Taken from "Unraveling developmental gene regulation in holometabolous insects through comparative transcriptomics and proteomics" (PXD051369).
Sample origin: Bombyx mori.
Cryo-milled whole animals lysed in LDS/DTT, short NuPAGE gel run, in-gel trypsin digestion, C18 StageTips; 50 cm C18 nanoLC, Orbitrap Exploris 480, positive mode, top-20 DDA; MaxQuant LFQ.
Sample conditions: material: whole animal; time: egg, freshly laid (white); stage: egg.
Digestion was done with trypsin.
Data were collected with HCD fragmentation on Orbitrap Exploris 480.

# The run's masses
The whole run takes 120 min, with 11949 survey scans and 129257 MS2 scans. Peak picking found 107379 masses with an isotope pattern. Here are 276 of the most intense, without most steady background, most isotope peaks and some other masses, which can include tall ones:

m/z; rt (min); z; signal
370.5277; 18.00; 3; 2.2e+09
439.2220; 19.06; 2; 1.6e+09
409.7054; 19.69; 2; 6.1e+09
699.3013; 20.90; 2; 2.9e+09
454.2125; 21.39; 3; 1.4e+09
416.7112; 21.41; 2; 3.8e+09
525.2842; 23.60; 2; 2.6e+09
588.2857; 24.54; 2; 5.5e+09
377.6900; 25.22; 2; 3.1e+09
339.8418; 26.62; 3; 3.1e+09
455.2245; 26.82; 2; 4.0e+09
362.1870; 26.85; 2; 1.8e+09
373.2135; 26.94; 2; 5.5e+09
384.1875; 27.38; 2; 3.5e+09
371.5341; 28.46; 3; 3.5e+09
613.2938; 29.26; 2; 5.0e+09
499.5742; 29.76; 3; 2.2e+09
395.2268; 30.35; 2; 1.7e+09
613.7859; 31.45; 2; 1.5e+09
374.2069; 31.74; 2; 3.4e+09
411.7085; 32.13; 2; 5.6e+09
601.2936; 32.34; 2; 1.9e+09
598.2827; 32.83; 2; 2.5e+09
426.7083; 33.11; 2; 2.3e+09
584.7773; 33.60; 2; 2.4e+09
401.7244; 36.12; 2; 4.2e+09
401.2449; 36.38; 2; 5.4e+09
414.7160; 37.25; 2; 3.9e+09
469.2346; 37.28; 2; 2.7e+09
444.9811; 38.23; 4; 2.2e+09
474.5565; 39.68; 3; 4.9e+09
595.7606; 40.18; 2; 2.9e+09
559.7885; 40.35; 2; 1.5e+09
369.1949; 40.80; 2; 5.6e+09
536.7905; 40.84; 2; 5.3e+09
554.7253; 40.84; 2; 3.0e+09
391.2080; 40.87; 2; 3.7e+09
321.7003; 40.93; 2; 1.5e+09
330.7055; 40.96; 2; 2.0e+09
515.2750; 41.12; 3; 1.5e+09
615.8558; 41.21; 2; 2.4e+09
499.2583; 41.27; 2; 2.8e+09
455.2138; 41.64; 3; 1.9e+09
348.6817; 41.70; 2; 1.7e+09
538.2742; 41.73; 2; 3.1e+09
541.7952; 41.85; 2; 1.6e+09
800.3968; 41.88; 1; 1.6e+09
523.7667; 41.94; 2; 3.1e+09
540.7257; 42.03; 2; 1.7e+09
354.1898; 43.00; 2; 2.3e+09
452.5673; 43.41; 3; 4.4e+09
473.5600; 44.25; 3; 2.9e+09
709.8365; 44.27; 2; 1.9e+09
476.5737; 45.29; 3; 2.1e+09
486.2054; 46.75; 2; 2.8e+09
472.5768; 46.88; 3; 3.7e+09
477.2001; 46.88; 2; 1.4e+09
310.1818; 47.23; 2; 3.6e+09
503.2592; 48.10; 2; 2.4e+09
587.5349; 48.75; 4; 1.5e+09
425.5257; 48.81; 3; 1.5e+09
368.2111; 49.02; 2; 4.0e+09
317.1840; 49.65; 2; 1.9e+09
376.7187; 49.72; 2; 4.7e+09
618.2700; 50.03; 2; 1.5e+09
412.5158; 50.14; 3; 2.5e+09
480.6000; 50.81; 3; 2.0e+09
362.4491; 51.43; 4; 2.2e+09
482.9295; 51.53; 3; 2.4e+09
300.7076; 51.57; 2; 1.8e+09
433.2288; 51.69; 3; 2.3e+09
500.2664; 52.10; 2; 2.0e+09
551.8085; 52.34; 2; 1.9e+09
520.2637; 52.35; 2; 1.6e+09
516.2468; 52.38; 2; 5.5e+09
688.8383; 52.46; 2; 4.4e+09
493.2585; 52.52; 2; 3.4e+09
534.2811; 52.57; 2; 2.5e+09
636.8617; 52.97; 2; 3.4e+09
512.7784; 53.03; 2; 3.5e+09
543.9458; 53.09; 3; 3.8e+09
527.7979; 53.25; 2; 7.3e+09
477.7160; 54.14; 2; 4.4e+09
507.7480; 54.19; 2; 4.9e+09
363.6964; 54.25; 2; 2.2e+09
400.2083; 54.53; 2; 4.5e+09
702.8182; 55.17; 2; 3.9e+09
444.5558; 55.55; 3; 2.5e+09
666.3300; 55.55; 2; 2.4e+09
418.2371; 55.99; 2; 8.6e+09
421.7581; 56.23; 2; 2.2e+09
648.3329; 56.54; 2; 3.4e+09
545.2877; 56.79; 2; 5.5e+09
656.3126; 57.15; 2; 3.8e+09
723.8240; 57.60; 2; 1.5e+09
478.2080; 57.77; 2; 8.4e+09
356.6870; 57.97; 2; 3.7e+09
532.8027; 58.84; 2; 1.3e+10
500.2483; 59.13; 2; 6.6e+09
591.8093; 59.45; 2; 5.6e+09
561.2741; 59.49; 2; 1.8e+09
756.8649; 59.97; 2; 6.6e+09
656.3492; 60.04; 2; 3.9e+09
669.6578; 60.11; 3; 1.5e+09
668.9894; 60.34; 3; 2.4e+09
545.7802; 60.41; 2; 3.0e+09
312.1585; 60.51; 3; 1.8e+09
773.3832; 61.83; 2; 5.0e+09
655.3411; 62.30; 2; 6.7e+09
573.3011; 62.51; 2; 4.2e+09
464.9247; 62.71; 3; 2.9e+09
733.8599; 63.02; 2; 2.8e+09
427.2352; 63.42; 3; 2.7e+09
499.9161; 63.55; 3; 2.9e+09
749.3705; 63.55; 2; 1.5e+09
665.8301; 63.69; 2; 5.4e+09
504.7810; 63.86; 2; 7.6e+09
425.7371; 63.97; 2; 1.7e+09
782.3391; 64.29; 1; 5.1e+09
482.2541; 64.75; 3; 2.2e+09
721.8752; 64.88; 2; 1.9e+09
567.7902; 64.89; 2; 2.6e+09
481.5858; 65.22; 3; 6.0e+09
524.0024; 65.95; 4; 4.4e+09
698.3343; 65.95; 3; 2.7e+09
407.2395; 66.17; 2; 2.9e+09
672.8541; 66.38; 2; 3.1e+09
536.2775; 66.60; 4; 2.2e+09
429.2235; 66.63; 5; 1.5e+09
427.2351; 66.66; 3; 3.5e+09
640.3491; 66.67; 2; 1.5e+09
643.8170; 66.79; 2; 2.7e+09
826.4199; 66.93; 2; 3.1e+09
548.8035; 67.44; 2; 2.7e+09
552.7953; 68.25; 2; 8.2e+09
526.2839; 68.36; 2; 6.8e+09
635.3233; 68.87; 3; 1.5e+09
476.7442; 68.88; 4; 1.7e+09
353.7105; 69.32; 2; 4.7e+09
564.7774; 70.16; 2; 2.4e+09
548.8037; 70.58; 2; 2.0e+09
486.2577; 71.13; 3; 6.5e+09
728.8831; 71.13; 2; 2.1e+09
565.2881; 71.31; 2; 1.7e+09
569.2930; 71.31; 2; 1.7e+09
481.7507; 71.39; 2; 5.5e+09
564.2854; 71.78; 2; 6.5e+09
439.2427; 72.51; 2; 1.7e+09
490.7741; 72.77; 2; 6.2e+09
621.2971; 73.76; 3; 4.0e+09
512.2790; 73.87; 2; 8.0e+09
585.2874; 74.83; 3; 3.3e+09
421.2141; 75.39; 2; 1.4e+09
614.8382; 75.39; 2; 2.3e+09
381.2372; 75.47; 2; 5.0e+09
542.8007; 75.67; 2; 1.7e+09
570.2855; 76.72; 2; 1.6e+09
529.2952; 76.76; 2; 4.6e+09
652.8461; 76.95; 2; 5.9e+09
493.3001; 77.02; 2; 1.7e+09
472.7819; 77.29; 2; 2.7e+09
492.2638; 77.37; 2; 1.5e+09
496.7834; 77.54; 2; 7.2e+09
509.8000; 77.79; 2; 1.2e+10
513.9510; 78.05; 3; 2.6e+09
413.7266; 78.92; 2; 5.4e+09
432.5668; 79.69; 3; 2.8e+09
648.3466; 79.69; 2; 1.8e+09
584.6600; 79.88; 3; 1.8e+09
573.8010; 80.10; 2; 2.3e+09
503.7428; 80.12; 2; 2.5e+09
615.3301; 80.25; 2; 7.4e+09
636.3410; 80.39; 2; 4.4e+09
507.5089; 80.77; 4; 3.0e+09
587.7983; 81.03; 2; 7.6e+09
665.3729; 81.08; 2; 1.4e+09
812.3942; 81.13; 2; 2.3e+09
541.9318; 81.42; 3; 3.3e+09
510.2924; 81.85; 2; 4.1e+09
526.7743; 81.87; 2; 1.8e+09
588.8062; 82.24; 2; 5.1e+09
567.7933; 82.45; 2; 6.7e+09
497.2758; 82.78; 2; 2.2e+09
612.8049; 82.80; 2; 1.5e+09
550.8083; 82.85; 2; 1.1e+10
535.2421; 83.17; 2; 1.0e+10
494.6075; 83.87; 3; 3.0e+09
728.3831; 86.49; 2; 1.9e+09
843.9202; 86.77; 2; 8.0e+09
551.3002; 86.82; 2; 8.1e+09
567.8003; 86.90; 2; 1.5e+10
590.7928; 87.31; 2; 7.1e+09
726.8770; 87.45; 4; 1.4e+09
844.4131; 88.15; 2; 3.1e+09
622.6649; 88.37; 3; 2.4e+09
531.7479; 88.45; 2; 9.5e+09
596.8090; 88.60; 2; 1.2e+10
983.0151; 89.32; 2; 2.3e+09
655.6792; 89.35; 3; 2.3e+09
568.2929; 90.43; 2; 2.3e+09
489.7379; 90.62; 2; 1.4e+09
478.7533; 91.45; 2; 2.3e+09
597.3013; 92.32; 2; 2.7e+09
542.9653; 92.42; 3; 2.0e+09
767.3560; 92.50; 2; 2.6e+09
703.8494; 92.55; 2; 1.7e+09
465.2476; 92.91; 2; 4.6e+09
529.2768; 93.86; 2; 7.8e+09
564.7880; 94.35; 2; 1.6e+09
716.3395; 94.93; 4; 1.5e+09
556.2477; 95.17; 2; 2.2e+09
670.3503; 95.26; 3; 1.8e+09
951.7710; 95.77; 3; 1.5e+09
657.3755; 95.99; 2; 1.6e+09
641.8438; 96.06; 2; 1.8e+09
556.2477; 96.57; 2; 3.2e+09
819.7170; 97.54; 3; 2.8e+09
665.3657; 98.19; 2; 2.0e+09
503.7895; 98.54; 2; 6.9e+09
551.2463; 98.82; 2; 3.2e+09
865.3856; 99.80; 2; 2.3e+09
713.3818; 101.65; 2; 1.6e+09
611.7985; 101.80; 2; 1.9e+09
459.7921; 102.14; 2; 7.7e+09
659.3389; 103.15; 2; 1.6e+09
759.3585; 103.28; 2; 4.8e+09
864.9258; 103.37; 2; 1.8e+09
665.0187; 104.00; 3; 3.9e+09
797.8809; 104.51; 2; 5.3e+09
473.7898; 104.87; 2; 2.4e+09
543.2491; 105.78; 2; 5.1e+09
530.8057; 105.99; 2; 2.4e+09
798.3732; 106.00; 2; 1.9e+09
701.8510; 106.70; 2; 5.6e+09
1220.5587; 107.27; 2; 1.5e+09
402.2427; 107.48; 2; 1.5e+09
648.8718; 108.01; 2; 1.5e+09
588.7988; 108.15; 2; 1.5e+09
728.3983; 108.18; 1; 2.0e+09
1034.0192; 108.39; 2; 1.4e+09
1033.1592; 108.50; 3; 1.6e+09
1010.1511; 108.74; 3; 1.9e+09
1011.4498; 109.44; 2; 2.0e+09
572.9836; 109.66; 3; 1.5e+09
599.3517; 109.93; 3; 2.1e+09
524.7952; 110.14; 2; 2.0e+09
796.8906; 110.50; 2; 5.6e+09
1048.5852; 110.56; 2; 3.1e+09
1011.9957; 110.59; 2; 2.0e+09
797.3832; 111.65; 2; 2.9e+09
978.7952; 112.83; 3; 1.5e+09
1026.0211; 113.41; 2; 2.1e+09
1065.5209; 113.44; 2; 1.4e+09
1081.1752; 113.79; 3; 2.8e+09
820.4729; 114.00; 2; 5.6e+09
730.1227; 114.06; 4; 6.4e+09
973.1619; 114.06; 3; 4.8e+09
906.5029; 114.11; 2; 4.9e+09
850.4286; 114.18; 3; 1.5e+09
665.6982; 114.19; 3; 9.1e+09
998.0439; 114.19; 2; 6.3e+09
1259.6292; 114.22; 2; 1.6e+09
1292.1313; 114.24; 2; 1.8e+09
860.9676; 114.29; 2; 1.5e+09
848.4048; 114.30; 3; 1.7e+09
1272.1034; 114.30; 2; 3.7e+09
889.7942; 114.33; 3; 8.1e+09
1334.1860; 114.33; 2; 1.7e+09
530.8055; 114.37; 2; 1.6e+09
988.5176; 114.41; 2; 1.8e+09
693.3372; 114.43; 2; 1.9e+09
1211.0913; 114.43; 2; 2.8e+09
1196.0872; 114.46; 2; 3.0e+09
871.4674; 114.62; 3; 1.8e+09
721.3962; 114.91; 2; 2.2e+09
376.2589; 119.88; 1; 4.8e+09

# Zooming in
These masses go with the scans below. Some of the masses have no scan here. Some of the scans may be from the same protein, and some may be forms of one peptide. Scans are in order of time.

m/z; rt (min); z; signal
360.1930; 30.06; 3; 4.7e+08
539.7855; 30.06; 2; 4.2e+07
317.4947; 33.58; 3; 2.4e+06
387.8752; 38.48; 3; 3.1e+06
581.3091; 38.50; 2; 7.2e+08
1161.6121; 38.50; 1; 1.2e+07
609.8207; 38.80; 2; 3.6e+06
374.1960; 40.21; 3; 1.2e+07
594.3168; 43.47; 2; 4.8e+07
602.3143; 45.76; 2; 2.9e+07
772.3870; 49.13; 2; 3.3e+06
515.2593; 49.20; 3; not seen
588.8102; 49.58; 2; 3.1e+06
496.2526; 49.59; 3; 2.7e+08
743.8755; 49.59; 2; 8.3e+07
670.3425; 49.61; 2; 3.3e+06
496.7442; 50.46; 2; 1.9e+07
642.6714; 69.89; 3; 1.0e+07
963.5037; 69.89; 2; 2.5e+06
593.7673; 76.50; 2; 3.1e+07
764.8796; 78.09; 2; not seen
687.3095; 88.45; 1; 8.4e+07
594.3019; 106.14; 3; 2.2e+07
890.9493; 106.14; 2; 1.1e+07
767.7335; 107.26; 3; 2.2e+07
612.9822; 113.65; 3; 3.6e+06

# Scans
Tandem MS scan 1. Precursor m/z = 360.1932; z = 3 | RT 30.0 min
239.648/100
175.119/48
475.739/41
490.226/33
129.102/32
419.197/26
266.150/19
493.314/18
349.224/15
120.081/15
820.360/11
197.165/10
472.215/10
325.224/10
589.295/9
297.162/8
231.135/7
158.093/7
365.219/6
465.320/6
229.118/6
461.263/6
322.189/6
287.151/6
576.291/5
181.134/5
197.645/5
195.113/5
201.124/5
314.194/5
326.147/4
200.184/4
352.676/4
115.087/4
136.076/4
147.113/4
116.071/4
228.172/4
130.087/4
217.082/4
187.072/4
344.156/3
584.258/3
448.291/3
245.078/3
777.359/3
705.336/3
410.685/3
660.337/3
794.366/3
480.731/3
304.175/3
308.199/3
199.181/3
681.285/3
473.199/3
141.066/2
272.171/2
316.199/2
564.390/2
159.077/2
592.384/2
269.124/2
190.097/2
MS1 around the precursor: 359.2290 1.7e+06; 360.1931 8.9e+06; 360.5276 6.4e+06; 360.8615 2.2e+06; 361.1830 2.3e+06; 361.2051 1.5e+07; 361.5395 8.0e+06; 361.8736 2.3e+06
Sequences that fit:
  KIDEDFRR: 0.99
Protein: Apolipophorin protein (I, G1UIS8)
Assigned peaks: 120.081 imm F | 158.093 y_1-NH3+ | 175.119 y_1+ | 201.124 internal-ID-CO | 217.082 internal-DE-CO | 229.118 internal-ID | 231.135 y_3-NH3++ | 239.648 y_3++ | 245.078 internal-DE | 297.162 y_4++ | 304.175 internal-FR | 314.194 y_2-NH3+ | 352.676 y_5-H2O++ | 410.685 y_6-NH3++ | 419.197 y_6++ | 461.263 y_3-NH3+ | 475.739 y_7++ | 576.291 y_4-NH3+ | 584.258 b_5-NH3+ | 705.336 y_5-NH3+ | 820.360 y_6-NH3+

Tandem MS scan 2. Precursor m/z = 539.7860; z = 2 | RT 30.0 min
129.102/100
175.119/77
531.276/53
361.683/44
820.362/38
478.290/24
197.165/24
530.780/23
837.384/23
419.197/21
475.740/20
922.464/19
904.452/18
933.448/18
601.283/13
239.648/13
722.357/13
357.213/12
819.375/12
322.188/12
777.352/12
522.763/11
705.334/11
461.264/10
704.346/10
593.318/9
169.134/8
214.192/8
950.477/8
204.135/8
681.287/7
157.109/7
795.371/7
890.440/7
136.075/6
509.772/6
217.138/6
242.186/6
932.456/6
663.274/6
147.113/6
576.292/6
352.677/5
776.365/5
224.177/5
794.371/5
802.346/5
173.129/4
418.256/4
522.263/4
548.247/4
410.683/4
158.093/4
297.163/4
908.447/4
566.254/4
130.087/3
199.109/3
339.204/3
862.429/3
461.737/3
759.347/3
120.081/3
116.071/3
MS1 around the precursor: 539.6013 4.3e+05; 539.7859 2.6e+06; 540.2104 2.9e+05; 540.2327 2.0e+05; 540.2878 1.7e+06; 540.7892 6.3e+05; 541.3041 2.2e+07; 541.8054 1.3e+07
Same neutral mass as scan 1, at another charge and at about the same time. The peaks in common include scan 1's y_1+, y_4++, y_6++ and y_7++.
Sequences that fit:
  KIDEDFRR: 0.99
Protein: Apolipophorin protein (I, G1UIS8)
Assigned peaks: 120.081 imm F | 157.109 y_1-H2O+ | 158.093 y_1-NH3+ | 175.119 y_1+ | 214.192 a_2+ | 224.177 b_2-H2O+ | 242.186 b_2+ | 297.163 y_4++ | 339.204 b_3-H2O+ | 352.677 y_5-H2O++ | 357.213 b_3+ | 361.683 y_5++ | 410.683 y_6-NH3++ | 419.197 y_6++ | 461.264 y_3-NH3+ | 475.740 y_7++ | 478.290 y_3+ | 530.780 precursor-H2O++ | 531.276 precursor-NH3++ | 548.247 internal-EDFR | 576.292 y_4-NH3+ | 593.318 y_4+ | 601.283 b_5+ | 704.346 y_5-H2O+ | 705.334 y_5-NH3+ | 722.357 y_5+ | 819.375 y_6-H2O+ | 820.362 y_6-NH3+ | 837.384 y_6+ | 904.452 b_7+ | 932.456 y_7-H2O+ | 933.448 y_7-NH3+ | 950.477 y_7+

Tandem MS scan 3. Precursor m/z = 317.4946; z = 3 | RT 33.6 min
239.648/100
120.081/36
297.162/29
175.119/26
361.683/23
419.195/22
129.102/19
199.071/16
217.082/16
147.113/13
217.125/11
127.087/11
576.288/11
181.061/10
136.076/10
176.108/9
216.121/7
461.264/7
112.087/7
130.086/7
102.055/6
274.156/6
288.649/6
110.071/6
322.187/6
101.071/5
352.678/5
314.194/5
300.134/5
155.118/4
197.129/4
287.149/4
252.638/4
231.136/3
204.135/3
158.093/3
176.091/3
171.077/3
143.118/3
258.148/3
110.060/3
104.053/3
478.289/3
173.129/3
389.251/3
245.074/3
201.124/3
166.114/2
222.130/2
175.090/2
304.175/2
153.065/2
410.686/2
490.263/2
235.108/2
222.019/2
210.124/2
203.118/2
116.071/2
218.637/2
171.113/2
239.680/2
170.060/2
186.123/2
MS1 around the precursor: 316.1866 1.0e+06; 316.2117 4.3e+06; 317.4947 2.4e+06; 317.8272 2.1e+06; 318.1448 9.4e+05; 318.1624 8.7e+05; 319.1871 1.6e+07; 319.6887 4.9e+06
Compared with scan 2, the neutral mass is about 128.10 Da lighter. Recurring here: scan 2's y_1+, y_3+, y_4++, y_5++ and y_6++.
Sequences that fit:
  IDEDFRR: 0.99
Protein: Apolipophorin protein (I, G1UIS8)
Assigned peaks: 102.055 imm E | 112.087 imm R-NH3 | 120.081 imm F | 158.093 y_1-NH3+ | 166.114 y_2++ | 175.119 y_1+ | 201.124 a_2+ | 231.136 y_3-NH3++ | 239.648 y_3++ | 288.649 y_4-NH3++ | 297.162 y_4++ | 304.175 internal-FR | 314.194 y_2-NH3+ | 352.678 y_5-H2O++ | 361.683 y_5++ | 410.686 y_6-NH3++ | 419.195 y_6++ | 461.264 y_3-NH3+ | 478.289 y_3+ | 576.288 y_4-NH3+

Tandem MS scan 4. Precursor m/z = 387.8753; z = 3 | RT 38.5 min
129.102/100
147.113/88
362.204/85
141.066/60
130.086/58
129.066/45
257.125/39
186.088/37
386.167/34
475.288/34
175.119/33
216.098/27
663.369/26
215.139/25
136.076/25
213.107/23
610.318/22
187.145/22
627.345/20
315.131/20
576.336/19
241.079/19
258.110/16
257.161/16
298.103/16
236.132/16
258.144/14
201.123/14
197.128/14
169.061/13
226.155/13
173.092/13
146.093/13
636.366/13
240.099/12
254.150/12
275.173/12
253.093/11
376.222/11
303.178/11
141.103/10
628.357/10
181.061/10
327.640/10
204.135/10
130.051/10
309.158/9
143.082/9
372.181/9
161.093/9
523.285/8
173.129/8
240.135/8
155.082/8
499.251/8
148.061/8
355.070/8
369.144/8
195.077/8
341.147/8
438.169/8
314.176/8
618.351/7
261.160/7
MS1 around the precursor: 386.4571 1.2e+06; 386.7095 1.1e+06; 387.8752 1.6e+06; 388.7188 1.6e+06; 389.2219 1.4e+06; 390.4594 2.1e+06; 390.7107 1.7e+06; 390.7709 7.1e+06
Sequences that fit:
  AGQEISTISQK: 0.99
Protein: Apolipophorin protein (I, G1UIS8)
Assigned peaks: 129.066 b_2+ | 129.102 y_1-H2O+ | 130.086 y_1-NH3+ | 147.113 y_1+ | 173.092 y_3-NH3++ | 240.099 b_3-NH3+ | 257.125 b_3+ | 257.161 y_2-H2O+ | 258.144 y_2-NH3+ | 275.173 y_2+ | 315.131 internal-GQE | 362.204 y_3+ | 369.144 b_4-NH3+ | 386.167 b_4+ | 475.288 y_4+ | 499.251 b_5+ | 576.336 y_5+ | 663.369 y_6+

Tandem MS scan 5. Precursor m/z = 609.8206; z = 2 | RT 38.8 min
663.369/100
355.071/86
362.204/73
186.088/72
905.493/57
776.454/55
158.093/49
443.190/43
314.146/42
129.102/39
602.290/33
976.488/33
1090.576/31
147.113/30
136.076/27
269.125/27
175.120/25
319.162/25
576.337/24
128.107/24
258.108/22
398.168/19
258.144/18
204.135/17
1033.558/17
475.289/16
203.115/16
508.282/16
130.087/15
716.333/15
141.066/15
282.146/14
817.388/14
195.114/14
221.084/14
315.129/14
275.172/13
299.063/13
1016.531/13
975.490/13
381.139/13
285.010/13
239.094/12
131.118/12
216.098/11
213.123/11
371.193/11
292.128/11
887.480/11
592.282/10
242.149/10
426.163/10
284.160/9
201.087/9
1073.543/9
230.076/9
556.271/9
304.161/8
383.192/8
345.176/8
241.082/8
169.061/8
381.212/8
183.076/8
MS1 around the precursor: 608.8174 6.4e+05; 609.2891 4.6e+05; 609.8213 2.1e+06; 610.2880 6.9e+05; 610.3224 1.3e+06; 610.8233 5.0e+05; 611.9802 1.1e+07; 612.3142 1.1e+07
Relative to scan 4, this peptide measures about 57.02 Da heavier. Shared peaks include that scan's y_1+, y_2+, y_3+, y_4+, y_5+ and y_6+. Shifted by that mass: that scan's b_2+ to 186.088, b_3+ to 314.146, b_4+ to 443.190, b_5+ to 556.271.
Sequences that fit:
  (cam)-AGQEISTISQK: 0.90
Protein: Apolipophorin protein (I, G1UIS8)
Assigned peaks: 129.102 y_1-H2O+ | 130.087 y_1-NH3+ | 147.113 y_1+ | 158.093 a_2+ | 186.088 b_2+ | 216.098 internal-SQ | 258.108 internal-QE | 258.144 y_2-NH3+ | 275.172 y_2+ | 314.146 b_3+ | 315.129 internal-GQE | 345.176 y_3-NH3+ | 362.204 y_3+ | 371.193 internal-QEI | 426.163 b_4-NH3+ | 443.190 b_4+ | 475.289 y_4+ | 556.271 b_5+ | 576.337 y_5+ | 663.369 y_6+ | 776.454 y_7+ | 887.480 y_8-H2O+ | 905.493 y_8+ | 1016.531 y_9-NH3+ | 1033.558 y_9+ | 1073.543 y_10-NH3+ | 1090.576 y_10+

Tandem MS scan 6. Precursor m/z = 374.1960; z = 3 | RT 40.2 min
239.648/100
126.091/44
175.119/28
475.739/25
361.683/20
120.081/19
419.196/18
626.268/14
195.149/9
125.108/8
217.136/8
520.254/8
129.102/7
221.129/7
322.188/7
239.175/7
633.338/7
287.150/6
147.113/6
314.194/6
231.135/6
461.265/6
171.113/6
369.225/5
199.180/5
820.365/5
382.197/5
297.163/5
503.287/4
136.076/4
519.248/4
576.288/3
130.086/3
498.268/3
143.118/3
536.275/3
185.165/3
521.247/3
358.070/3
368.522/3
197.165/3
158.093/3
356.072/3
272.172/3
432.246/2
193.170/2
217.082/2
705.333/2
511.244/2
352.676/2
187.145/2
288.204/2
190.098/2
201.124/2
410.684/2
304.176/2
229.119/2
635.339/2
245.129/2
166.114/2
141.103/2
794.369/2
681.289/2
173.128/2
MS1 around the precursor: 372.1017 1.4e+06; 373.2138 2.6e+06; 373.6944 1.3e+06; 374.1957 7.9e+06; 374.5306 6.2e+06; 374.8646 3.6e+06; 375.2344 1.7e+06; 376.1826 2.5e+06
Compared with scan 1, this peptide measures about 42.01 Da heavier. The peaks in common include scan 1's y_1+, y_3++, y_4++, y_6++ and y_7++.
Sequences that fit:
  (ac)-KIDEDFRR: 0.85
  something else: 0.15
Protein: Apolipophorin protein (I, G1UIS8)
Assigned peaks: 120.081 imm F | 143.118 a_1+ | 158.093 y_1-NH3+ | 166.114 y_2++ | 171.113 b_1+ | 175.119 y_1+ | 201.124 internal-ID-CO | 229.119 internal-ID | 231.135 y_3-NH3++ | 239.648 y_3++ | 297.163 y_4++ | 304.176 internal-FR | 314.194 y_2-NH3+ | 352.676 y_5-H2O++ | 361.683 y_5++ | 368.522 precursor-NH3+++ | 382.197 b_3-NH3+ | 410.684 y_6-NH3++ | 419.196 y_6++ | 461.265 y_3-NH3+ | 475.739 y_7++ | 511.244 b_4-NH3+ | 576.288 y_4-NH3+ | 626.268 b_5-NH3+ | 705.333 y_5-NH3+ | 820.365 y_6-NH3+

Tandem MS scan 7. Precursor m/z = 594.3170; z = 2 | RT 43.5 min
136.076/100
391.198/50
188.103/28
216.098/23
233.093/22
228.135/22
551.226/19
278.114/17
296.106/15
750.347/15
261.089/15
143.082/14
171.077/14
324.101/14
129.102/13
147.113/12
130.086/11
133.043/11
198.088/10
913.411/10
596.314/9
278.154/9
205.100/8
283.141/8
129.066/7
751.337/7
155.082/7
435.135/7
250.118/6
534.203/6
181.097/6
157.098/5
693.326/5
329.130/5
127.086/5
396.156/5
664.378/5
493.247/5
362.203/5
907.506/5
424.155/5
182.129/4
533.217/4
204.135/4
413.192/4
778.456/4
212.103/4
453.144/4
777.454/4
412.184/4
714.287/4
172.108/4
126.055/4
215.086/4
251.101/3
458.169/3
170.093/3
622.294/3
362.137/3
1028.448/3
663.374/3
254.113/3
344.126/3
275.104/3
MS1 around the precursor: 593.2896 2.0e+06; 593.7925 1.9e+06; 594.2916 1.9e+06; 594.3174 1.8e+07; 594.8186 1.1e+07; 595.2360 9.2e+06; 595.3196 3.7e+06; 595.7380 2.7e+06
Sequences that fit:
  (+26)-AGQEISTISQK: 0.40
  something else: 0.60
Protein: Apolipophorin protein (I, G1UIS8), if the peptide is right
Assigned peaks: 127.086 a_2+ | 129.102 y_1-H2O+ | 130.086 y_1-NH3+ | 147.113 y_1+ | 155.082 b_2+ | 283.141 b_3+ | 362.203 y_3+ | 412.184 b_4+ | 663.374 y_6+

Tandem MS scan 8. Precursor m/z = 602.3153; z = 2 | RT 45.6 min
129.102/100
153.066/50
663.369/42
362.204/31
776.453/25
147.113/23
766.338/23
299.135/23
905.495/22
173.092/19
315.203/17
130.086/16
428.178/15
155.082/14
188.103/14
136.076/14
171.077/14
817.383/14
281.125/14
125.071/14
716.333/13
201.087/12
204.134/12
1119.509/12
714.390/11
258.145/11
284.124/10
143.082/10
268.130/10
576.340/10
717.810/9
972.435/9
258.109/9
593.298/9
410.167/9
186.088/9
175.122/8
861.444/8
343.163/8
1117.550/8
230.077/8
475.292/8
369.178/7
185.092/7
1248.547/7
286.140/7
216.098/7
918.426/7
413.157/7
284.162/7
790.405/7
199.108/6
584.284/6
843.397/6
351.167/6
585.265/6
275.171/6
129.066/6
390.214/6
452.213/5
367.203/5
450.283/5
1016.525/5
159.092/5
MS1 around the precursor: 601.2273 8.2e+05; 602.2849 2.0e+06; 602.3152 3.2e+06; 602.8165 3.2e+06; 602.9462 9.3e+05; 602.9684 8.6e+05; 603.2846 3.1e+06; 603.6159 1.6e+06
Against scan 5, this peptide measures about 15.01 Da lighter. The peaks in common include scan 5's y_1+, y_2+, y_3+, y_4+, y_5+, y_6+, y_7+ and y_8+. Moved by the same mass: scan 5's b_2+ to 171.077, b_3+ to 299.135, b_4+ to 428.178.
Sequences that fit:
  (ac)-AGQEISTISQK: 0.80
  something else: 0.20
Protein: Apolipophorin protein (I, G1UIS8), if the peptide is right
Assigned peaks: 129.102 y_1-H2O+ | 130.086 y_1-NH3+ | 143.082 a_2+ | 147.113 y_1+ | 153.066 b_2-H2O+ | 171.077 b_2+ | 186.088 internal-GQ | 188.103 internal-SQ-CO | 216.098 internal-SQ | 258.109 internal-QE | 258.145 y_2-NH3+ | 275.171 y_2+ | 281.125 b_3-H2O+ | 299.135 b_3+ | 362.204 y_3+ | 410.167 b_4-H2O+ | 428.178 b_4+ | 475.292 y_4+ | 576.340 y_5+ | 663.369 y_6+ | 776.453 y_7+ | 905.495 y_8+ | 1016.525 y_9-NH3+

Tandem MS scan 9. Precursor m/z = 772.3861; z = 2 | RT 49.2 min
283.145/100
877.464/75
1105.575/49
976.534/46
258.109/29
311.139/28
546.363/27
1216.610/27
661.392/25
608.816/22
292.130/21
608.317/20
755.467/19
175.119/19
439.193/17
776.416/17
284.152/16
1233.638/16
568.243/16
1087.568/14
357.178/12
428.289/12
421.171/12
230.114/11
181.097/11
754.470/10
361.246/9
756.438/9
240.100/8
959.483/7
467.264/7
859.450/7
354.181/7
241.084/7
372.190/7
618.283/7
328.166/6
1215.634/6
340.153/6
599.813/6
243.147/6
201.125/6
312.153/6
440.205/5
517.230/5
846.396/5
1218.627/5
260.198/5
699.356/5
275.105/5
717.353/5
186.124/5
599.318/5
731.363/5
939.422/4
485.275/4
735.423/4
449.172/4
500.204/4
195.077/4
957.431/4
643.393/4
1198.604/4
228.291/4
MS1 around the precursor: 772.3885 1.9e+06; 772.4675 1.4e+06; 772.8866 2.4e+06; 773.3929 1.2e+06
Sequences that fit:
  FYQEVTDDK(cam)TLK: 0.75
  something else: 0.25
Protein: Apolipophorin protein (I, G1UIS8), if the peptide is right
Assigned peaks: 201.125 internal-VT | 230.114 internal-QE-CO | 240.100 internal-QE-H2O | 258.109 internal-QE | 260.198 y_2+ | 283.145 a_2+ | 292.130 internal-YQ | 311.139 b_2+ | 357.178 internal-QEV | 361.246 y_3+ | 421.171 internal-YQE | 517.230 internal-TDDK(cam) | 546.363 y_4+ | 568.243 b_4+ | 608.317 y_10-H2O++ | 608.816 y_10-H2O++ isotope | 661.392 y_5+ | 776.416 y_6+ | 859.450 y_7-H2O+ | 877.464 y_7+ | 976.534 y_8+ | 1087.568 y_9-H2O+ | 1105.575 y_9+ | 1215.634 y_10-H2O+ | 1216.610 y_10-NH3+ | 1233.638 y_10+

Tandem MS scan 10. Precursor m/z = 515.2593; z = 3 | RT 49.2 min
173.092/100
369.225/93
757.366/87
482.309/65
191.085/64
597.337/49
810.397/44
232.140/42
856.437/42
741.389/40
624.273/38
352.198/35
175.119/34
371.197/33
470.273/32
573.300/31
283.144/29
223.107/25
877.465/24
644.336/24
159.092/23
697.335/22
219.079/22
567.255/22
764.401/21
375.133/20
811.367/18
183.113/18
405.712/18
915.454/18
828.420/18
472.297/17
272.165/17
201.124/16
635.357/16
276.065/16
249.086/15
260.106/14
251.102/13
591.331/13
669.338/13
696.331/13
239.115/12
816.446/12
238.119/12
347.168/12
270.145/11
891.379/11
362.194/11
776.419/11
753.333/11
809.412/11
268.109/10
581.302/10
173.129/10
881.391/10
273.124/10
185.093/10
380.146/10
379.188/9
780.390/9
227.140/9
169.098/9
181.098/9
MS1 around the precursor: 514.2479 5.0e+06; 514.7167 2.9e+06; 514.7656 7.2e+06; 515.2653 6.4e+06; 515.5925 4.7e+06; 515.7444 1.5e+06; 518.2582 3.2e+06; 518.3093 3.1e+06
Sequences that fit:
  FYQEVTDDK(cam)TLK: 0.30
  something else: 0.70
Protein: Apolipophorin protein (I, G1UIS8), if the peptide is right
Assigned peaks: 283.144 a_2+ | 776.419 y_6+ | 877.465 y_7+

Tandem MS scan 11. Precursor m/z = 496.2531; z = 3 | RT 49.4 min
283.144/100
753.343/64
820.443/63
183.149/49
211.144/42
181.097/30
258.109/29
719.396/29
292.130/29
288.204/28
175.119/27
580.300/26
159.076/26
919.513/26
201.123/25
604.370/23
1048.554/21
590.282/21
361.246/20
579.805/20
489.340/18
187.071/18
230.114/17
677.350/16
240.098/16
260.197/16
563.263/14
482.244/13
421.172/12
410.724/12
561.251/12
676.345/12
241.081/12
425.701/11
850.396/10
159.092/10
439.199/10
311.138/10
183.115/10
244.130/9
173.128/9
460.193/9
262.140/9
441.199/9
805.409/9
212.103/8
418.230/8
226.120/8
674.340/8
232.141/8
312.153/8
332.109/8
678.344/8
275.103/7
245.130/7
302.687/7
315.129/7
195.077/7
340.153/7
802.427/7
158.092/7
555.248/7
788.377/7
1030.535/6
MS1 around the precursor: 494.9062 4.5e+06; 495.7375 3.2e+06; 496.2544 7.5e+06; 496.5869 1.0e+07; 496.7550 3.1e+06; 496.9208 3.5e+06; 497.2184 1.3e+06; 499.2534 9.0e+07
Sequences that fit:
  FYQEVTDDKTLK: 0.99
Protein: Apolipophorin protein (I, G1UIS8)
Assigned peaks: 260.197 y_2+ | 283.144 a_2+ | 302.687 y_5++ | 311.138 b_2+ | 332.109 internal-TDD | 361.246 y_3+ | 410.724 y_7++ | 421.172 internal-YQE | 439.199 b_3+ | 489.340 y_4+ | 555.248 b_9-NH3++ | 579.805 y_10-H2O++ | 580.300 y_10-NH3++ | 604.370 y_5+ | 719.396 y_6+ | 802.427 y_7-H2O+ | 820.443 y_7+ | 919.513 y_8+ | 1030.535 y_9-H2O+ | 1048.554 y_9+

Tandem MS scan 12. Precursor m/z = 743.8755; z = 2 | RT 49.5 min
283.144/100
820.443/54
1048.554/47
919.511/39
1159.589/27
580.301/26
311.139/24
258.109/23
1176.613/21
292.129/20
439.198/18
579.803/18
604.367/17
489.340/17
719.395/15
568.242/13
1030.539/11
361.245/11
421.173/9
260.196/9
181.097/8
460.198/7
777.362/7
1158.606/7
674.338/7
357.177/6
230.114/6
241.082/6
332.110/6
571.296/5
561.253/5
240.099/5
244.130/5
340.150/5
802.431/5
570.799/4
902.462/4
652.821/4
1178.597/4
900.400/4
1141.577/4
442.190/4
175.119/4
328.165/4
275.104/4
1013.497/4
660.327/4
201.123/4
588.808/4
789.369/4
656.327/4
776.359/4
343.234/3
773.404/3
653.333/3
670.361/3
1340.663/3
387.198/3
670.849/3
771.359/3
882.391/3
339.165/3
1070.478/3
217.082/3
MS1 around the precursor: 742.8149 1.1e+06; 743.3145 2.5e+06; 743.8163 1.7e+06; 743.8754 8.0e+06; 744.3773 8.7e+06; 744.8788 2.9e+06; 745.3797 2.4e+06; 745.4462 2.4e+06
The same neutral mass as scan 11, in a different charge state and at about the same time. The peaks in common include scan 11's y_2+, y_3+, y_4+, y_5+, y_6+, y_7+, y_8+ and y_9+.
Sequences that fit:
  FYQEVTDDKTLK: 0.99
Protein: Apolipophorin protein (I, G1UIS8)
Assigned peaks: 201.123 internal-VT | 217.082 internal-TD | 230.114 internal-QE-CO | 240.099 internal-QE-H2O | 244.130 internal-DK | 258.109 internal-QE | 260.196 y_2+ | 283.144 a_2+ | 292.129 internal-YQ | 311.139 b_2+ | 332.110 internal-TDD | 339.165 internal-QEV-H2O | 343.234 y_3-H2O+ | 357.177 internal-QEV | 361.245 y_3+ | 421.173 internal-YQE | 439.198 b_3+ | 489.340 y_4+ | 568.242 b_4+ | 579.803 y_10-H2O++ | 580.301 y_10-NH3++ | 588.808 y_10++ | 604.367 y_5+ | 719.395 y_6+ | 802.431 y_7-H2O+ | 820.443 y_7+ | 919.511 y_8+ | 1030.539 y_9-H2O+ | 1048.554 y_9+ | 1158.606 y_10-H2O+ | 1159.589 y_10-NH3+ | 1176.613 y_10+

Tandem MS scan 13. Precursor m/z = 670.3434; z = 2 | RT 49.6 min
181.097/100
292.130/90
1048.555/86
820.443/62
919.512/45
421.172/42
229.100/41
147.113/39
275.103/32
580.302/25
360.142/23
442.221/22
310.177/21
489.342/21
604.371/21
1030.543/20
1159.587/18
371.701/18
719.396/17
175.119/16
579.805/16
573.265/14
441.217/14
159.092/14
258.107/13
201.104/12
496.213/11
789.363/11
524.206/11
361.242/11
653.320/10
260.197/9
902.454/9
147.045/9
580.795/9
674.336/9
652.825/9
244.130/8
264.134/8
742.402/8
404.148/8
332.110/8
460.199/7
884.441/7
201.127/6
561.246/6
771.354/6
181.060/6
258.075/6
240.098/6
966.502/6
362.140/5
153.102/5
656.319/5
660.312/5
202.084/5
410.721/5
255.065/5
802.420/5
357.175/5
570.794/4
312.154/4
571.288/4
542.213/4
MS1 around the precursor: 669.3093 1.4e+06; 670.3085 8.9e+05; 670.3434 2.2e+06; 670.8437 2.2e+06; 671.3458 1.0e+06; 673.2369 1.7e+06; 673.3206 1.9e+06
Relative to scan 12, the neutral mass is about 147.06 Da lighter. The two peak together, so the shorter may have broken off the longer in the ion source. The peaks in common include scan 12's y_2+, y_3+, y_4+, y_5+, y_6+, y_7+, y_8+ and y_9+. Moved by the same mass: scan 12's b_3+ to 292.130 (b_2+ here), b_4+ to 421.172 (b_3+ here).
Sequences that fit:
  YQEVTDDKTLK: 0.99
Protein: Apolipophorin protein (I, G1UIS8)
Assigned peaks: 147.113 y_1+ | 240.098 internal-QE-H2O | 244.130 internal-DK | 258.107 internal-QE | 260.197 y_2+ | 264.134 a_2+ | 275.103 b_2-NH3+ | 292.130 b_2+ | 332.110 internal-TDD | 357.175 internal-QEV | 361.242 y_3+ | 404.148 b_3-NH3+ | 410.721 y_7++ | 421.172 b_3+ | 489.342 y_4+ | 579.805 y_10-H2O++ | 580.302 y_10-NH3++ | 604.371 y_5+ | 719.396 y_6+ | 820.443 y_7+ | 919.512 y_8+ | 1030.543 y_9-H2O+ | 1048.555 y_9+ | 1159.587 y_10-NH3+

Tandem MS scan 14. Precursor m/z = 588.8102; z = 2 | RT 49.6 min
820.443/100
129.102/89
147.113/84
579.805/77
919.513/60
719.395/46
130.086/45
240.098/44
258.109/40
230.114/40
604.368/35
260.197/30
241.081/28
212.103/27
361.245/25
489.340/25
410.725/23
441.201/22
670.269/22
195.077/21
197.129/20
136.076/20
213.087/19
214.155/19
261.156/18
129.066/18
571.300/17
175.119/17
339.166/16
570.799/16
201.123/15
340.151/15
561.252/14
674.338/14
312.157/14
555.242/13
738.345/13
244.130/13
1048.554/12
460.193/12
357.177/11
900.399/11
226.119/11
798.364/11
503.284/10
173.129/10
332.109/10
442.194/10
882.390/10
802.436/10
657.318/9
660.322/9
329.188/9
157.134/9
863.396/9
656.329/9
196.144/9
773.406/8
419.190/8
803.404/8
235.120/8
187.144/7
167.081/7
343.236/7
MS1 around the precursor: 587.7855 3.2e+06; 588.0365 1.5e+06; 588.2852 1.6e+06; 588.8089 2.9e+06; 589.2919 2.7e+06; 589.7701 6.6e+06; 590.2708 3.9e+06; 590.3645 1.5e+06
Compared with scan 13, the neutral mass is about 163.07 Da lighter. The two peak together, so the shorter may have broken off the longer in the ion source. Shared peaks include that scan's y_3+, y_4+, y_5+, y_6+, y_7+, y_7++, y_8+ and y_9+. Shifted by that mass: that scan's b_3+ to 258.109 (b_2+ here).
Sequences that fit:
  QEVTDDKTLK: 0.99
Protein: Apolipophorin protein (I, G1UIS8)
Assigned peaks: 129.102 y_1-H2O+ | 130.086 y_1-NH3+ | 147.113 y_1+ | 173.129 internal-VT-CO | 201.123 internal-VT | 230.114 a_2+ | 240.098 b_2-H2O+ | 241.081 b_2-NH3+ | 244.130 internal-DK | 258.109 b_2+ | 260.197 y_2+ | 332.109 internal-TDD | 339.166 b_3-H2O+ | 340.151 b_3-NH3+ | 343.236 y_3-H2O+ | 357.177 b_3+ | 361.245 y_3+ | 410.725 y_7++ | 441.201 b_4-NH3+ | 489.340 y_4+ | 555.242 b_5-H2O+ | 579.805 precursor-H2O++ | 604.368 y_5+ | 670.269 b_6-H2O+ | 719.395 y_6+ | 798.364 b_7-H2O+ | 802.436 y_7-H2O+ | 820.443 y_7+ | 900.399 b_8-NH3+ | 919.513 y_8+ | 1048.554 y_9+

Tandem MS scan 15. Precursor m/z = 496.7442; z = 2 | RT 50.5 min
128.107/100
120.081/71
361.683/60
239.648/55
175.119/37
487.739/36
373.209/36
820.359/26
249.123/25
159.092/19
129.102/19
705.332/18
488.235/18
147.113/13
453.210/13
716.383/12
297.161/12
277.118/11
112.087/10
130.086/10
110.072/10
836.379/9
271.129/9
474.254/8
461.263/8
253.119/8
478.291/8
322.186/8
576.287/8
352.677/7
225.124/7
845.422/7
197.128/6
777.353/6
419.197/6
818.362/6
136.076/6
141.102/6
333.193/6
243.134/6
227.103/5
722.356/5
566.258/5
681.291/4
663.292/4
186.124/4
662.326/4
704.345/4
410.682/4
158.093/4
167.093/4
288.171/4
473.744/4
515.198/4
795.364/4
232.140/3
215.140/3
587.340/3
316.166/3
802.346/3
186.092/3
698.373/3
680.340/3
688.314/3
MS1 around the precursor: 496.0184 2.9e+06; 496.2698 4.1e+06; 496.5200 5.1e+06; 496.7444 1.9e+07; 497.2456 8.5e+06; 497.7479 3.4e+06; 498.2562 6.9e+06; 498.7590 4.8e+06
Against scan 3, the neutral mass is about 42.01 Da heavier. Shared peaks include that scan's y_1+, y_3+, y_4++, y_5++ and y_6++.
Sequences that fit:
  (ac)-IDEDFRR: 0.85
  something else: 0.15
Protein: Apolipophorin protein (I, G1UIS8)
Assigned peaks: 112.087 imm R-NH3 | 120.081 imm F | 128.107 a_1+ | 158.093 y_1-NH3+ | 175.119 y_1+ | 243.134 a_2+ | 253.119 b_2-H2O+ | 271.129 b_2+ | 297.161 y_4++ | 352.677 y_5-H2O++ | 361.683 y_5++ | 410.682 y_6-NH3++ | 419.197 y_6++ | 461.263 y_3-NH3+ | 478.291 y_3+ | 487.739 precursor-H2O++ | 488.235 precursor-NH3++ | 515.198 b_4+ | 576.287 y_4-NH3+ | 704.345 y_5-H2O+ | 705.332 y_5-NH3+ | 722.356 y_5+ | 818.362 b_6+ | 820.359 y_6-NH3+

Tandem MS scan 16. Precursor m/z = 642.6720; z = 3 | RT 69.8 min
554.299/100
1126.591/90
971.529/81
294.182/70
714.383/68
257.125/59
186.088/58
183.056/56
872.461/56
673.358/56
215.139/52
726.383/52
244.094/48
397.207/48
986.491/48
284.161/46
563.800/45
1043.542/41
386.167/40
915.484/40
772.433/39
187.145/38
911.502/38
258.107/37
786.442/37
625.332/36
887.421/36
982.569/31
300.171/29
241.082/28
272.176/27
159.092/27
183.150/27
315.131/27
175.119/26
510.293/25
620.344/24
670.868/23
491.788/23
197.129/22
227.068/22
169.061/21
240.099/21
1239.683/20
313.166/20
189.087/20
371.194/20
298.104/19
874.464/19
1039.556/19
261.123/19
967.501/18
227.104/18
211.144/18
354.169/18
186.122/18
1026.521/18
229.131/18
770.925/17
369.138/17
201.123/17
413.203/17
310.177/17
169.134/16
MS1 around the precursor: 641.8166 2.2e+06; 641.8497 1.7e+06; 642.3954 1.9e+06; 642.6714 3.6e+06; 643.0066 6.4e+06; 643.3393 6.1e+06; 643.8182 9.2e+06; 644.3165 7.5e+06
Relative to scan 4, the neutral mass is about 764.39 Da heavier. Recurring here: scan 4's b_3+ and b_4+. Shifted by that mass: scan 4's y_1+ to 911.502 (y_7+ here), y_2+ to 1039.556 (y_8+ here), y_3+ to 1126.591 (y_9+ here), y_4+ to 1239.683 (y_10+ here).
Sequences that fit:
  AGQEISTISQK(cam)TAPYFK: 0.75
  something else: 0.25
Protein: Apolipophorin protein (I, G1UIS8), if the peptide is right
Assigned peaks: 229.131 a_3+ | 240.099 b_3-NH3+ | 257.125 b_3+ | 294.182 y_2+ | 315.131 internal-GQE | 369.138 b_4-NH3+ | 371.194 internal-QEI | 386.167 b_4+ | 554.299 y_4+ | 563.800 y_9++ | 620.344 y_10++ | 625.332 y_5+ | 670.868 y_11++ | 714.383 y_12++ | 726.383 y_6+ | 770.925 y_13++ | 911.502 y_7+ | 1039.556 y_8+ | 1126.591 y_9+ | 1239.683 y_10+

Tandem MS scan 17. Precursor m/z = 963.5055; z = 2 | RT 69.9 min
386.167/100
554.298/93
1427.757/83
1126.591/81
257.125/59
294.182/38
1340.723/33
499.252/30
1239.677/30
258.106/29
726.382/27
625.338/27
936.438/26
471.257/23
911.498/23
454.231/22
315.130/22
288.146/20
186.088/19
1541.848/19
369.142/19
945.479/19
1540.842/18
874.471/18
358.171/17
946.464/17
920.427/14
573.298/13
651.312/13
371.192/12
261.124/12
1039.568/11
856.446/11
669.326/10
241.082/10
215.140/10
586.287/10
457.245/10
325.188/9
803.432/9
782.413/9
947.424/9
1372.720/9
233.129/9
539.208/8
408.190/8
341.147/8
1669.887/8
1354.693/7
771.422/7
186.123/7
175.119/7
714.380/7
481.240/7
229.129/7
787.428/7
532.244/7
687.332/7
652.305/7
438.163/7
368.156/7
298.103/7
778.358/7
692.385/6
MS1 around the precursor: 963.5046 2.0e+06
Relative to scan 4, the neutral mass is about 764.39 Da heavier. Recurring here: that scan's b_3+, b_4+ and b_5+. Shifted by that mass: that scan's y_1+ to 911.498 (y_7+ here), y_2+ to 1039.568 (y_8+ here), y_3+ to 1126.591 (y_9+ here), y_4+ to 1239.677 (y_10+ here), y_5+ to 1340.723 (y_11+ here).
Sequences that fit:
  AGQEISTISQK(cam)TAPYFK: 0.75
  something else: 0.25
Protein: Apolipophorin protein (I, G1UIS8), if the peptide is right
Assigned peaks: 186.088 internal-GQ | 215.140 internal-TI | 229.129 a_3+ | 233.129 internal-PY-CO | 257.125 b_3+ | 258.106 internal-QE | 261.124 internal-PY | 294.182 y_2+ | 315.130 internal-GQE | 358.171 a_4+ | 368.156 b_4-H2O+ | 369.142 b_4-NH3+ | 371.192 internal-QEI | 386.167 b_4+ | 408.190 internal-PYF | 457.245 y_3+ | 471.257 a_5+ | 481.240 b_5-H2O+ | 499.252 b_5+ | 554.298 y_4+ | 586.287 b_6+ | 625.338 y_5+ | 669.326 b_7-H2O+ | 687.332 b_7+ | 714.380 y_12++ | 726.382 y_6+ | 782.413 b_8-H2O+ | 911.498 y_7+ | 1039.568 y_8+ | 1126.591 y_9+ | 1239.677 y_10+ | 1340.723 y_11+ | 1354.693 b_13-H2O+ | 1372.720 b_13+ | 1427.757 y_12+ | 1540.842 y_13+ | 1541.848 y_13+ isotope | 1669.887 y_14+

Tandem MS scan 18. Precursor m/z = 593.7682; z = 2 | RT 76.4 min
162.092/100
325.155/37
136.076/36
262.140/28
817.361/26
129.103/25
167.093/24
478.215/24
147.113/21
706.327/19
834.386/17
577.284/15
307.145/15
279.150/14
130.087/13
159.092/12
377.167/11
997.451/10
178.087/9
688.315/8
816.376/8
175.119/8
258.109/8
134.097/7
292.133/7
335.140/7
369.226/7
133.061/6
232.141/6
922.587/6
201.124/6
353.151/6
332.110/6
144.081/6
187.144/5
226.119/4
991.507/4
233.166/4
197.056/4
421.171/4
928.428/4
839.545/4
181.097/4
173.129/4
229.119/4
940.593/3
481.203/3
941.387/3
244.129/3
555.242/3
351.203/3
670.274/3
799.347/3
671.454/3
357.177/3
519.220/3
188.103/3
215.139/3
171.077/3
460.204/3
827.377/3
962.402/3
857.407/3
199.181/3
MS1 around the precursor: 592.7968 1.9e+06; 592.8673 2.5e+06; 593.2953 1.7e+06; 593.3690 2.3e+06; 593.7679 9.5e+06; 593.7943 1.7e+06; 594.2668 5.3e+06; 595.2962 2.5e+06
Sequences that fit:
  (ac)-FYQEVTDDK: 0.85
  something else: 0.15
Protein: Apolipophorin protein (I, G1UIS8)
Assigned peaks: 129.103 y_1-H2O+ | 130.087 y_1-NH3+ | 136.076 imm Y | 147.113 y_1+ | 162.092 a_1+ | 173.129 internal-VT-CO | 201.124 internal-VT | 229.119 internal-EV | 244.129 y_2-H2O+ | 258.109 internal-QE | 262.140 y_2+ | 325.155 a_2+ | 332.110 internal-TDD | 335.140 b_2-H2O+ | 353.151 b_2+ | 357.177 internal-QEV | 377.167 y_3+ | 421.171 internal-YQE | 460.204 y_4-H2O+ | 478.215 y_4+ | 577.284 y_5+ | 688.315 y_6-H2O+ | 706.327 y_6+ | 816.376 y_7-H2O+ | 817.361 y_7-NH3+ | 834.386 y_7+ | 997.451 y_8+

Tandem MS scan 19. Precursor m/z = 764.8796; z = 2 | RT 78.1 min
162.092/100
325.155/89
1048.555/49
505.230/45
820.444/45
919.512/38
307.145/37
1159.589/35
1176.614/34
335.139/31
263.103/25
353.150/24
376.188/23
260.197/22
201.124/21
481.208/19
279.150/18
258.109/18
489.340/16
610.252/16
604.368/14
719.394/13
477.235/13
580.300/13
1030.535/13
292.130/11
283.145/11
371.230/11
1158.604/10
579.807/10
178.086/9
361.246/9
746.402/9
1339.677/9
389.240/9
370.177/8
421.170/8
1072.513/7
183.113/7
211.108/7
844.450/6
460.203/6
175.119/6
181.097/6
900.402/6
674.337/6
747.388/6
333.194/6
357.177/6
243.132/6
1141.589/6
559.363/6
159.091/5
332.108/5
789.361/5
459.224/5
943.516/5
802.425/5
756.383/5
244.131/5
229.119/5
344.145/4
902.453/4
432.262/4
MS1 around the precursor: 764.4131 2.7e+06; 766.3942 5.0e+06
Relative to scan 11, the neutral mass is about 42.01 Da heavier. Shared peaks include scan 11's y_2+, y_3+, y_4+, y_5+, y_6+, y_7+, y_8+ and y_9+. Shifted by that mass: scan 11's b_2+ to 353.150, b_3+ to 481.208.
Sequences that fit:
  (ac)-FYQEVTDDKTLK: 0.85
  something else: 0.15
Protein: Apolipophorin protein (I, G1UIS8)
Assigned peaks: 162.092 a_1+ | 183.113 internal-VT-H2O | 201.124 internal-VT | 211.108 internal-EV-H2O | 229.119 internal-EV | 244.131 internal-DK | 258.109 internal-QE | 260.197 y_2+ | 292.130 internal-YQ | 325.155 a_2+ | 332.108 internal-TDD | 335.139 b_2-H2O+ | 353.150 b_2+ | 357.177 internal-QEV | 361.246 y_3+ | 421.170 internal-YQE | 460.203 internal-TDDK | 481.208 b_3+ | 489.340 y_4+ | 579.807 y_10-H2O++ | 580.300 y_10-NH3++ | 604.368 y_5+ | 610.252 b_4+ | 719.394 y_6+ | 802.425 y_7-H2O+ | 820.444 y_7+ | 919.512 y_8+ | 1030.535 y_9-H2O+ | 1048.555 y_9+ | 1158.604 y_10-H2O+ | 1159.589 y_10-NH3+ | 1176.614 y_10+ | 1339.677 y_11+

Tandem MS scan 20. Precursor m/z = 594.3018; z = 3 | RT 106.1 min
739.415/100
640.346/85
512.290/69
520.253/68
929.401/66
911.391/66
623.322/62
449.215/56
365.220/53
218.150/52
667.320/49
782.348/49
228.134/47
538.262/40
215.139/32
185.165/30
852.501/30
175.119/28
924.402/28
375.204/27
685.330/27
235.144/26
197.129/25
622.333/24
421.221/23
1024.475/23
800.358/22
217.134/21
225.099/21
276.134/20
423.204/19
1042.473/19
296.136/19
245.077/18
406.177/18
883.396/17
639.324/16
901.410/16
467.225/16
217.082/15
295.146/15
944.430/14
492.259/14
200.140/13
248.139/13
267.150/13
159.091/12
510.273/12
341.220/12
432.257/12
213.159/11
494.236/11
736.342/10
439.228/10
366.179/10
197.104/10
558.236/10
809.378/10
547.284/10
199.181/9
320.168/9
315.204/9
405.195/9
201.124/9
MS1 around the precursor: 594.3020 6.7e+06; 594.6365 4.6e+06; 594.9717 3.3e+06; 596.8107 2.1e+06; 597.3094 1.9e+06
Sequences that fit:
  ELSHAFN(deam)EIVQFFAK: 0.99
Protein: Apolipophorin protein (I, G1UIS8)
Assigned peaks: 185.165 internal-IV-CO | 197.104 internal-SH-CO | 200.140 y_2-H2O+ | 201.124 y_2-NH3+ | 213.159 internal-IV | 215.139 a_2+ | 217.082 internal-N(deam)E-CO | 218.150 y_2+ | 225.099 internal-SH | 228.134 internal-VQ | 245.077 internal-N(deam)E | 248.139 internal-QF-CO | 267.150 internal-FF-CO | 276.134 internal-QF | 295.146 internal-FF | 296.136 internal-SHA | 341.220 internal-IVQ | 365.220 y_3+ | 366.179 internal-FFA | 375.204 internal-VQF | 423.204 internal-QFF | 439.228 a_4+ | 449.215 b_4-H2O+ | 467.225 b_4+ | 512.290 y_4+ | 520.253 b_5-H2O+ | 538.262 b_5+ | 623.322 y_5-NH3+ | 640.346 y_5+ | 667.320 b_6-H2O+ | 685.330 b_6+ | 739.415 y_6+ | 782.348 b_7-H2O+ | 800.358 b_7+ | 809.378 b_14-NH3++ | 852.501 y_7+ | 901.410 a_8+ | 911.391 b_8-H2O+ | 929.401 b_8+ | 1024.475 b_9-H2O+

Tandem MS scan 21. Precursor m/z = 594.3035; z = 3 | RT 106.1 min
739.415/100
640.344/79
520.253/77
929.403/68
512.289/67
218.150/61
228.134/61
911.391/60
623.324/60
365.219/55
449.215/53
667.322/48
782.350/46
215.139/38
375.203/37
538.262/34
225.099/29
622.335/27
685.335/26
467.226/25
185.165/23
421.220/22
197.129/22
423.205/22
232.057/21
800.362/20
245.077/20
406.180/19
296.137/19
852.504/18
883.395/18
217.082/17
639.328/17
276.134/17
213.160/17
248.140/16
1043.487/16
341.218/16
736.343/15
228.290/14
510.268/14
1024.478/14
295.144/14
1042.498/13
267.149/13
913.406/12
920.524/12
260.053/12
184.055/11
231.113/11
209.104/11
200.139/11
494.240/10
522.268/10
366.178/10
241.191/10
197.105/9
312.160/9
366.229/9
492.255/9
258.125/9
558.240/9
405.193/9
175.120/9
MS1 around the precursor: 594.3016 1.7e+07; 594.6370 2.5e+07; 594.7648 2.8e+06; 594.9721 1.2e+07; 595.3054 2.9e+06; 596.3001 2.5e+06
Same precursor as scan 20 and at about the same time. Shared peaks include that scan's b_7+, b_8+, y_2+, y_3+, y_4+, y_5+, y_6+ and y_7+.
Sequences that fit:
  ELSHAFN(deam)EIVQFFAK: 0.99
Protein: Apolipophorin protein (I, G1UIS8)
Assigned peaks: 185.165 internal-IV-CO | 197.105 internal-SH-CO | 200.139 y_2-H2O+ | 209.104 internal-HA | 213.160 internal-IV | 215.139 a_2+ | 217.082 internal-N(deam)E-CO | 218.150 y_2+ | 225.099 internal-SH | 228.134 internal-VQ | 245.077 internal-N(deam)E | 248.140 internal-QF-CO | 267.149 internal-FF-CO | 276.134 internal-QF | 295.144 internal-FF | 296.137 internal-SHA | 312.160 b_3-H2O+ | 341.218 internal-IVQ | 365.219 y_3+ | 375.203 internal-VQF | 423.205 internal-QFF | 449.215 b_4-H2O+ | 467.226 b_4+ | 494.240 internal-QFFA | 510.268 a_5+ | 512.289 y_4+ | 520.253 b_5-H2O+ | 538.262 b_5+ | 623.324 y_5-NH3+ | 640.344 y_5+ | 667.322 b_6-H2O+ | 685.335 b_6+ | 739.415 y_6+ | 782.350 b_7-H2O+ | 800.362 b_7+ | 852.504 y_7+ | 911.391 b_8-H2O+ | 929.403 b_8+ | 1024.478 b_9-H2O+ | 1042.498 b_9+

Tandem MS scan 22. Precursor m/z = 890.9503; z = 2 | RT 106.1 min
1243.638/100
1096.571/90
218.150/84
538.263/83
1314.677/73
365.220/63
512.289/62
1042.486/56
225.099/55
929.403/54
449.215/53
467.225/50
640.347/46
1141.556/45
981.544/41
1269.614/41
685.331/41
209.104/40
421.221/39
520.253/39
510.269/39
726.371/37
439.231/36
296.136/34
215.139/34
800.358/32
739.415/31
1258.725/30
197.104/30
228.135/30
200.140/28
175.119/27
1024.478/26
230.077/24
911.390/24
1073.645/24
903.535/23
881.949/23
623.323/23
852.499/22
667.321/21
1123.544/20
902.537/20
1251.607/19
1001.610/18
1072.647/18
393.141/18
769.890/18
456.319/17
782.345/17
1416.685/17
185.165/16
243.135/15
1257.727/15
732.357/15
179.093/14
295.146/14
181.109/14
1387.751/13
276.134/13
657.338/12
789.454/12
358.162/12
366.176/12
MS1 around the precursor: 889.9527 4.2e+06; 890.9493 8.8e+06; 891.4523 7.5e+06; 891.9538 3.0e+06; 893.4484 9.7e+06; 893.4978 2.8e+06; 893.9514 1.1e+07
Same neutral mass as scan 20, at another charge and at about the same time. Recurring here: scan 20's b_7+, b_8+, y_2+, y_3+, y_4+, y_5+, y_6+ and y_7+.
Sequences that fit:
  ELSHAFN(deam)EIVQFFAK: 0.99
Protein: Apolipophorin protein (I, G1UIS8)
Assigned peaks: 181.109 internal-HA-CO | 197.104 internal-SH-CO | 200.140 y_2-H2O+ | 209.104 internal-HA | 215.139 a_2+ | 218.150 y_2+ | 225.099 internal-SH | 228.135 internal-VQ | 243.135 b_2+ | 276.134 internal-QF | 295.146 internal-FF | 296.136 internal-SHA | 358.162 internal-N(deam)EI | 365.220 y_3+ | 439.231 a_4+ | 449.215 b_4-H2O+ | 467.225 b_4+ | 510.269 a_5+ | 512.289 y_4+ | 520.253 b_5-H2O+ | 538.263 b_5+ | 623.323 y_5-NH3+ | 640.347 y_5+ | 657.338 a_6+ | 667.321 b_6-H2O+ | 685.331 b_6+ | 726.371 y_12++ | 739.415 y_6+ | 769.890 y_13++ | 782.345 b_7-H2O+ | 800.358 b_7+ | 852.499 y_7+ | 881.949 precursor-H2O++ | 911.390 b_8-H2O+ | 929.403 b_8+ | 981.544 y_8+ | 1024.478 b_9-H2O+ | 1042.486 b_9+ | 1096.571 y_9+ | 1123.544 b_10-H2O+ | 1141.556 b_10+ | 1243.638 y_10+ | 1251.607 b_11-H2O+ | 1269.614 b_11+ | 1314.677 y_11+ | 1416.685 b_12+

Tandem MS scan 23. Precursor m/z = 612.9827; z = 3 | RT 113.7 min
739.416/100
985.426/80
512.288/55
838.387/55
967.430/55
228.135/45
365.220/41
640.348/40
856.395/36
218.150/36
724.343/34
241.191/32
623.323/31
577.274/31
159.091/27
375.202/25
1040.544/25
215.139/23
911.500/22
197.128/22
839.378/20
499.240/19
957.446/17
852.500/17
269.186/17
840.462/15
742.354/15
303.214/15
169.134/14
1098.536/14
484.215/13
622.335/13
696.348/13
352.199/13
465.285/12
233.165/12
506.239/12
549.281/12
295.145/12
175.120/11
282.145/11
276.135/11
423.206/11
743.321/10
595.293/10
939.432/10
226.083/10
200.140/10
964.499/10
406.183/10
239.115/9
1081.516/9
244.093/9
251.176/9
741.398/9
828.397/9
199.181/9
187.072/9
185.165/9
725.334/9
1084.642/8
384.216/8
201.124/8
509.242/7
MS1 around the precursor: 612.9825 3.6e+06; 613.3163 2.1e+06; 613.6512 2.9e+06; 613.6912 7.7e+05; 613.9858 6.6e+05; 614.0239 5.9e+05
Sequences that fit:
  E(cam)LSHAFNEIVQFFAK: 0.35
  ELSH(cam)AFNEIVQFFAK: 0.25
  (cam)-ELSHAFNEIVQFFAK: 0.25
  something else: 0.15
Protein: Apolipophorin protein (I, G1UIS8)
Assigned peaks, taking the likeliest candidate: 200.140 y_2-H2O+ | 201.124 y_2-NH3+ | 218.150 y_2+ | 226.083 internal-NE-H2O | 228.135 internal-VQ | 244.093 internal-NE | 276.135 internal-QF | 282.145 b_2-H2O+ | 295.145 internal-FF | 365.220 y_3+ | 375.202 internal-VQF | 423.206 internal-QFF | 484.215 b_8-H2O++ | 506.239 b_4-H2O+ | 512.288 y_4+ | 577.274 b_5-H2O+ | 623.323 y_5-NH3+ | 640.348 y_5+ | 724.343 b_6-H2O+ | 739.416 y_6+ | 742.354 b_6+ | 828.397 a_7+ | 838.387 b_7-H2O+ | 839.378 b_7-NH3+ | 852.500 y_7+ | 856.395 b_7+ | 967.430 b_8-H2O+

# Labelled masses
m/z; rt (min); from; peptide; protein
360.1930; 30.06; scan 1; KIDEDFRR; I
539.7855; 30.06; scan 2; KIDEDFRR; I
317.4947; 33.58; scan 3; IDEDFRR; I
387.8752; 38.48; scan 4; AGQEISTISQK; I
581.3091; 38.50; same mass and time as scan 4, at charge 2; AGQEISTISQK; I
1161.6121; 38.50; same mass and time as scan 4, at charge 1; AGQEISTISQK; I
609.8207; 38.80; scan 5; (cam)-AGQEISTISQK; I
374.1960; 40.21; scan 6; (ac)-KIDEDFRR; I
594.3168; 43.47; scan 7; (+26)-AGQEISTISQK (only a guess); I, if the peptide is right
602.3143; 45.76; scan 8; (ac)-AGQEISTISQK (uncertain); I, if the peptide is right
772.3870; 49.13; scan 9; FYQEVTDDK(cam)TLK (uncertain); I, if the peptide is right
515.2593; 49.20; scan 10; FYQEVTDDK(cam)TLK (only a guess); I, if the peptide is right
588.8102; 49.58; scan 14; QEVTDDKTLK; I
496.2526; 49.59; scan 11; FYQEVTDDKTLK; I
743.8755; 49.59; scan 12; FYQEVTDDKTLK; I
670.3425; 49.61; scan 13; YQEVTDDKTLK; I
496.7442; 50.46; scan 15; (ac)-IDEDFRR; I
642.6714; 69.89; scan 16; AGQEISTISQK(cam)TAPYFK (uncertain); I, if the peptide is right
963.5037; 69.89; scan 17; AGQEISTISQK(cam)TAPYFK (uncertain); I, if the peptide is right
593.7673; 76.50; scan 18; (ac)-FYQEVTDDK; I
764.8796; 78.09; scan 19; (ac)-FYQEVTDDKTLK; I
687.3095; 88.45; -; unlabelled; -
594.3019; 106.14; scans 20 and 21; ELSHAFN(deam)EIVQFFAK; I
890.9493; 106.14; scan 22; ELSHAFN(deam)EIVQFFAK; I
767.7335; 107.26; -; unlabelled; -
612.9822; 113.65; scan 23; E(cam)LSHAFNEIVQFFAK (site uncertain); I

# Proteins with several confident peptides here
- Scans 1, 2, 3, 4, 5, 6, 11, 12, 13, 14, 15, 18, 19, 20, 21, 22 and 23: 8 peptides of Apolipophorin protein (I, G1UIS8). These scans cover residues 2410-2420, 2427-2434 and 2439-2465 of its 3317 residues. Scans 7, 8, 9, 10, 16 and 17 may belong here too.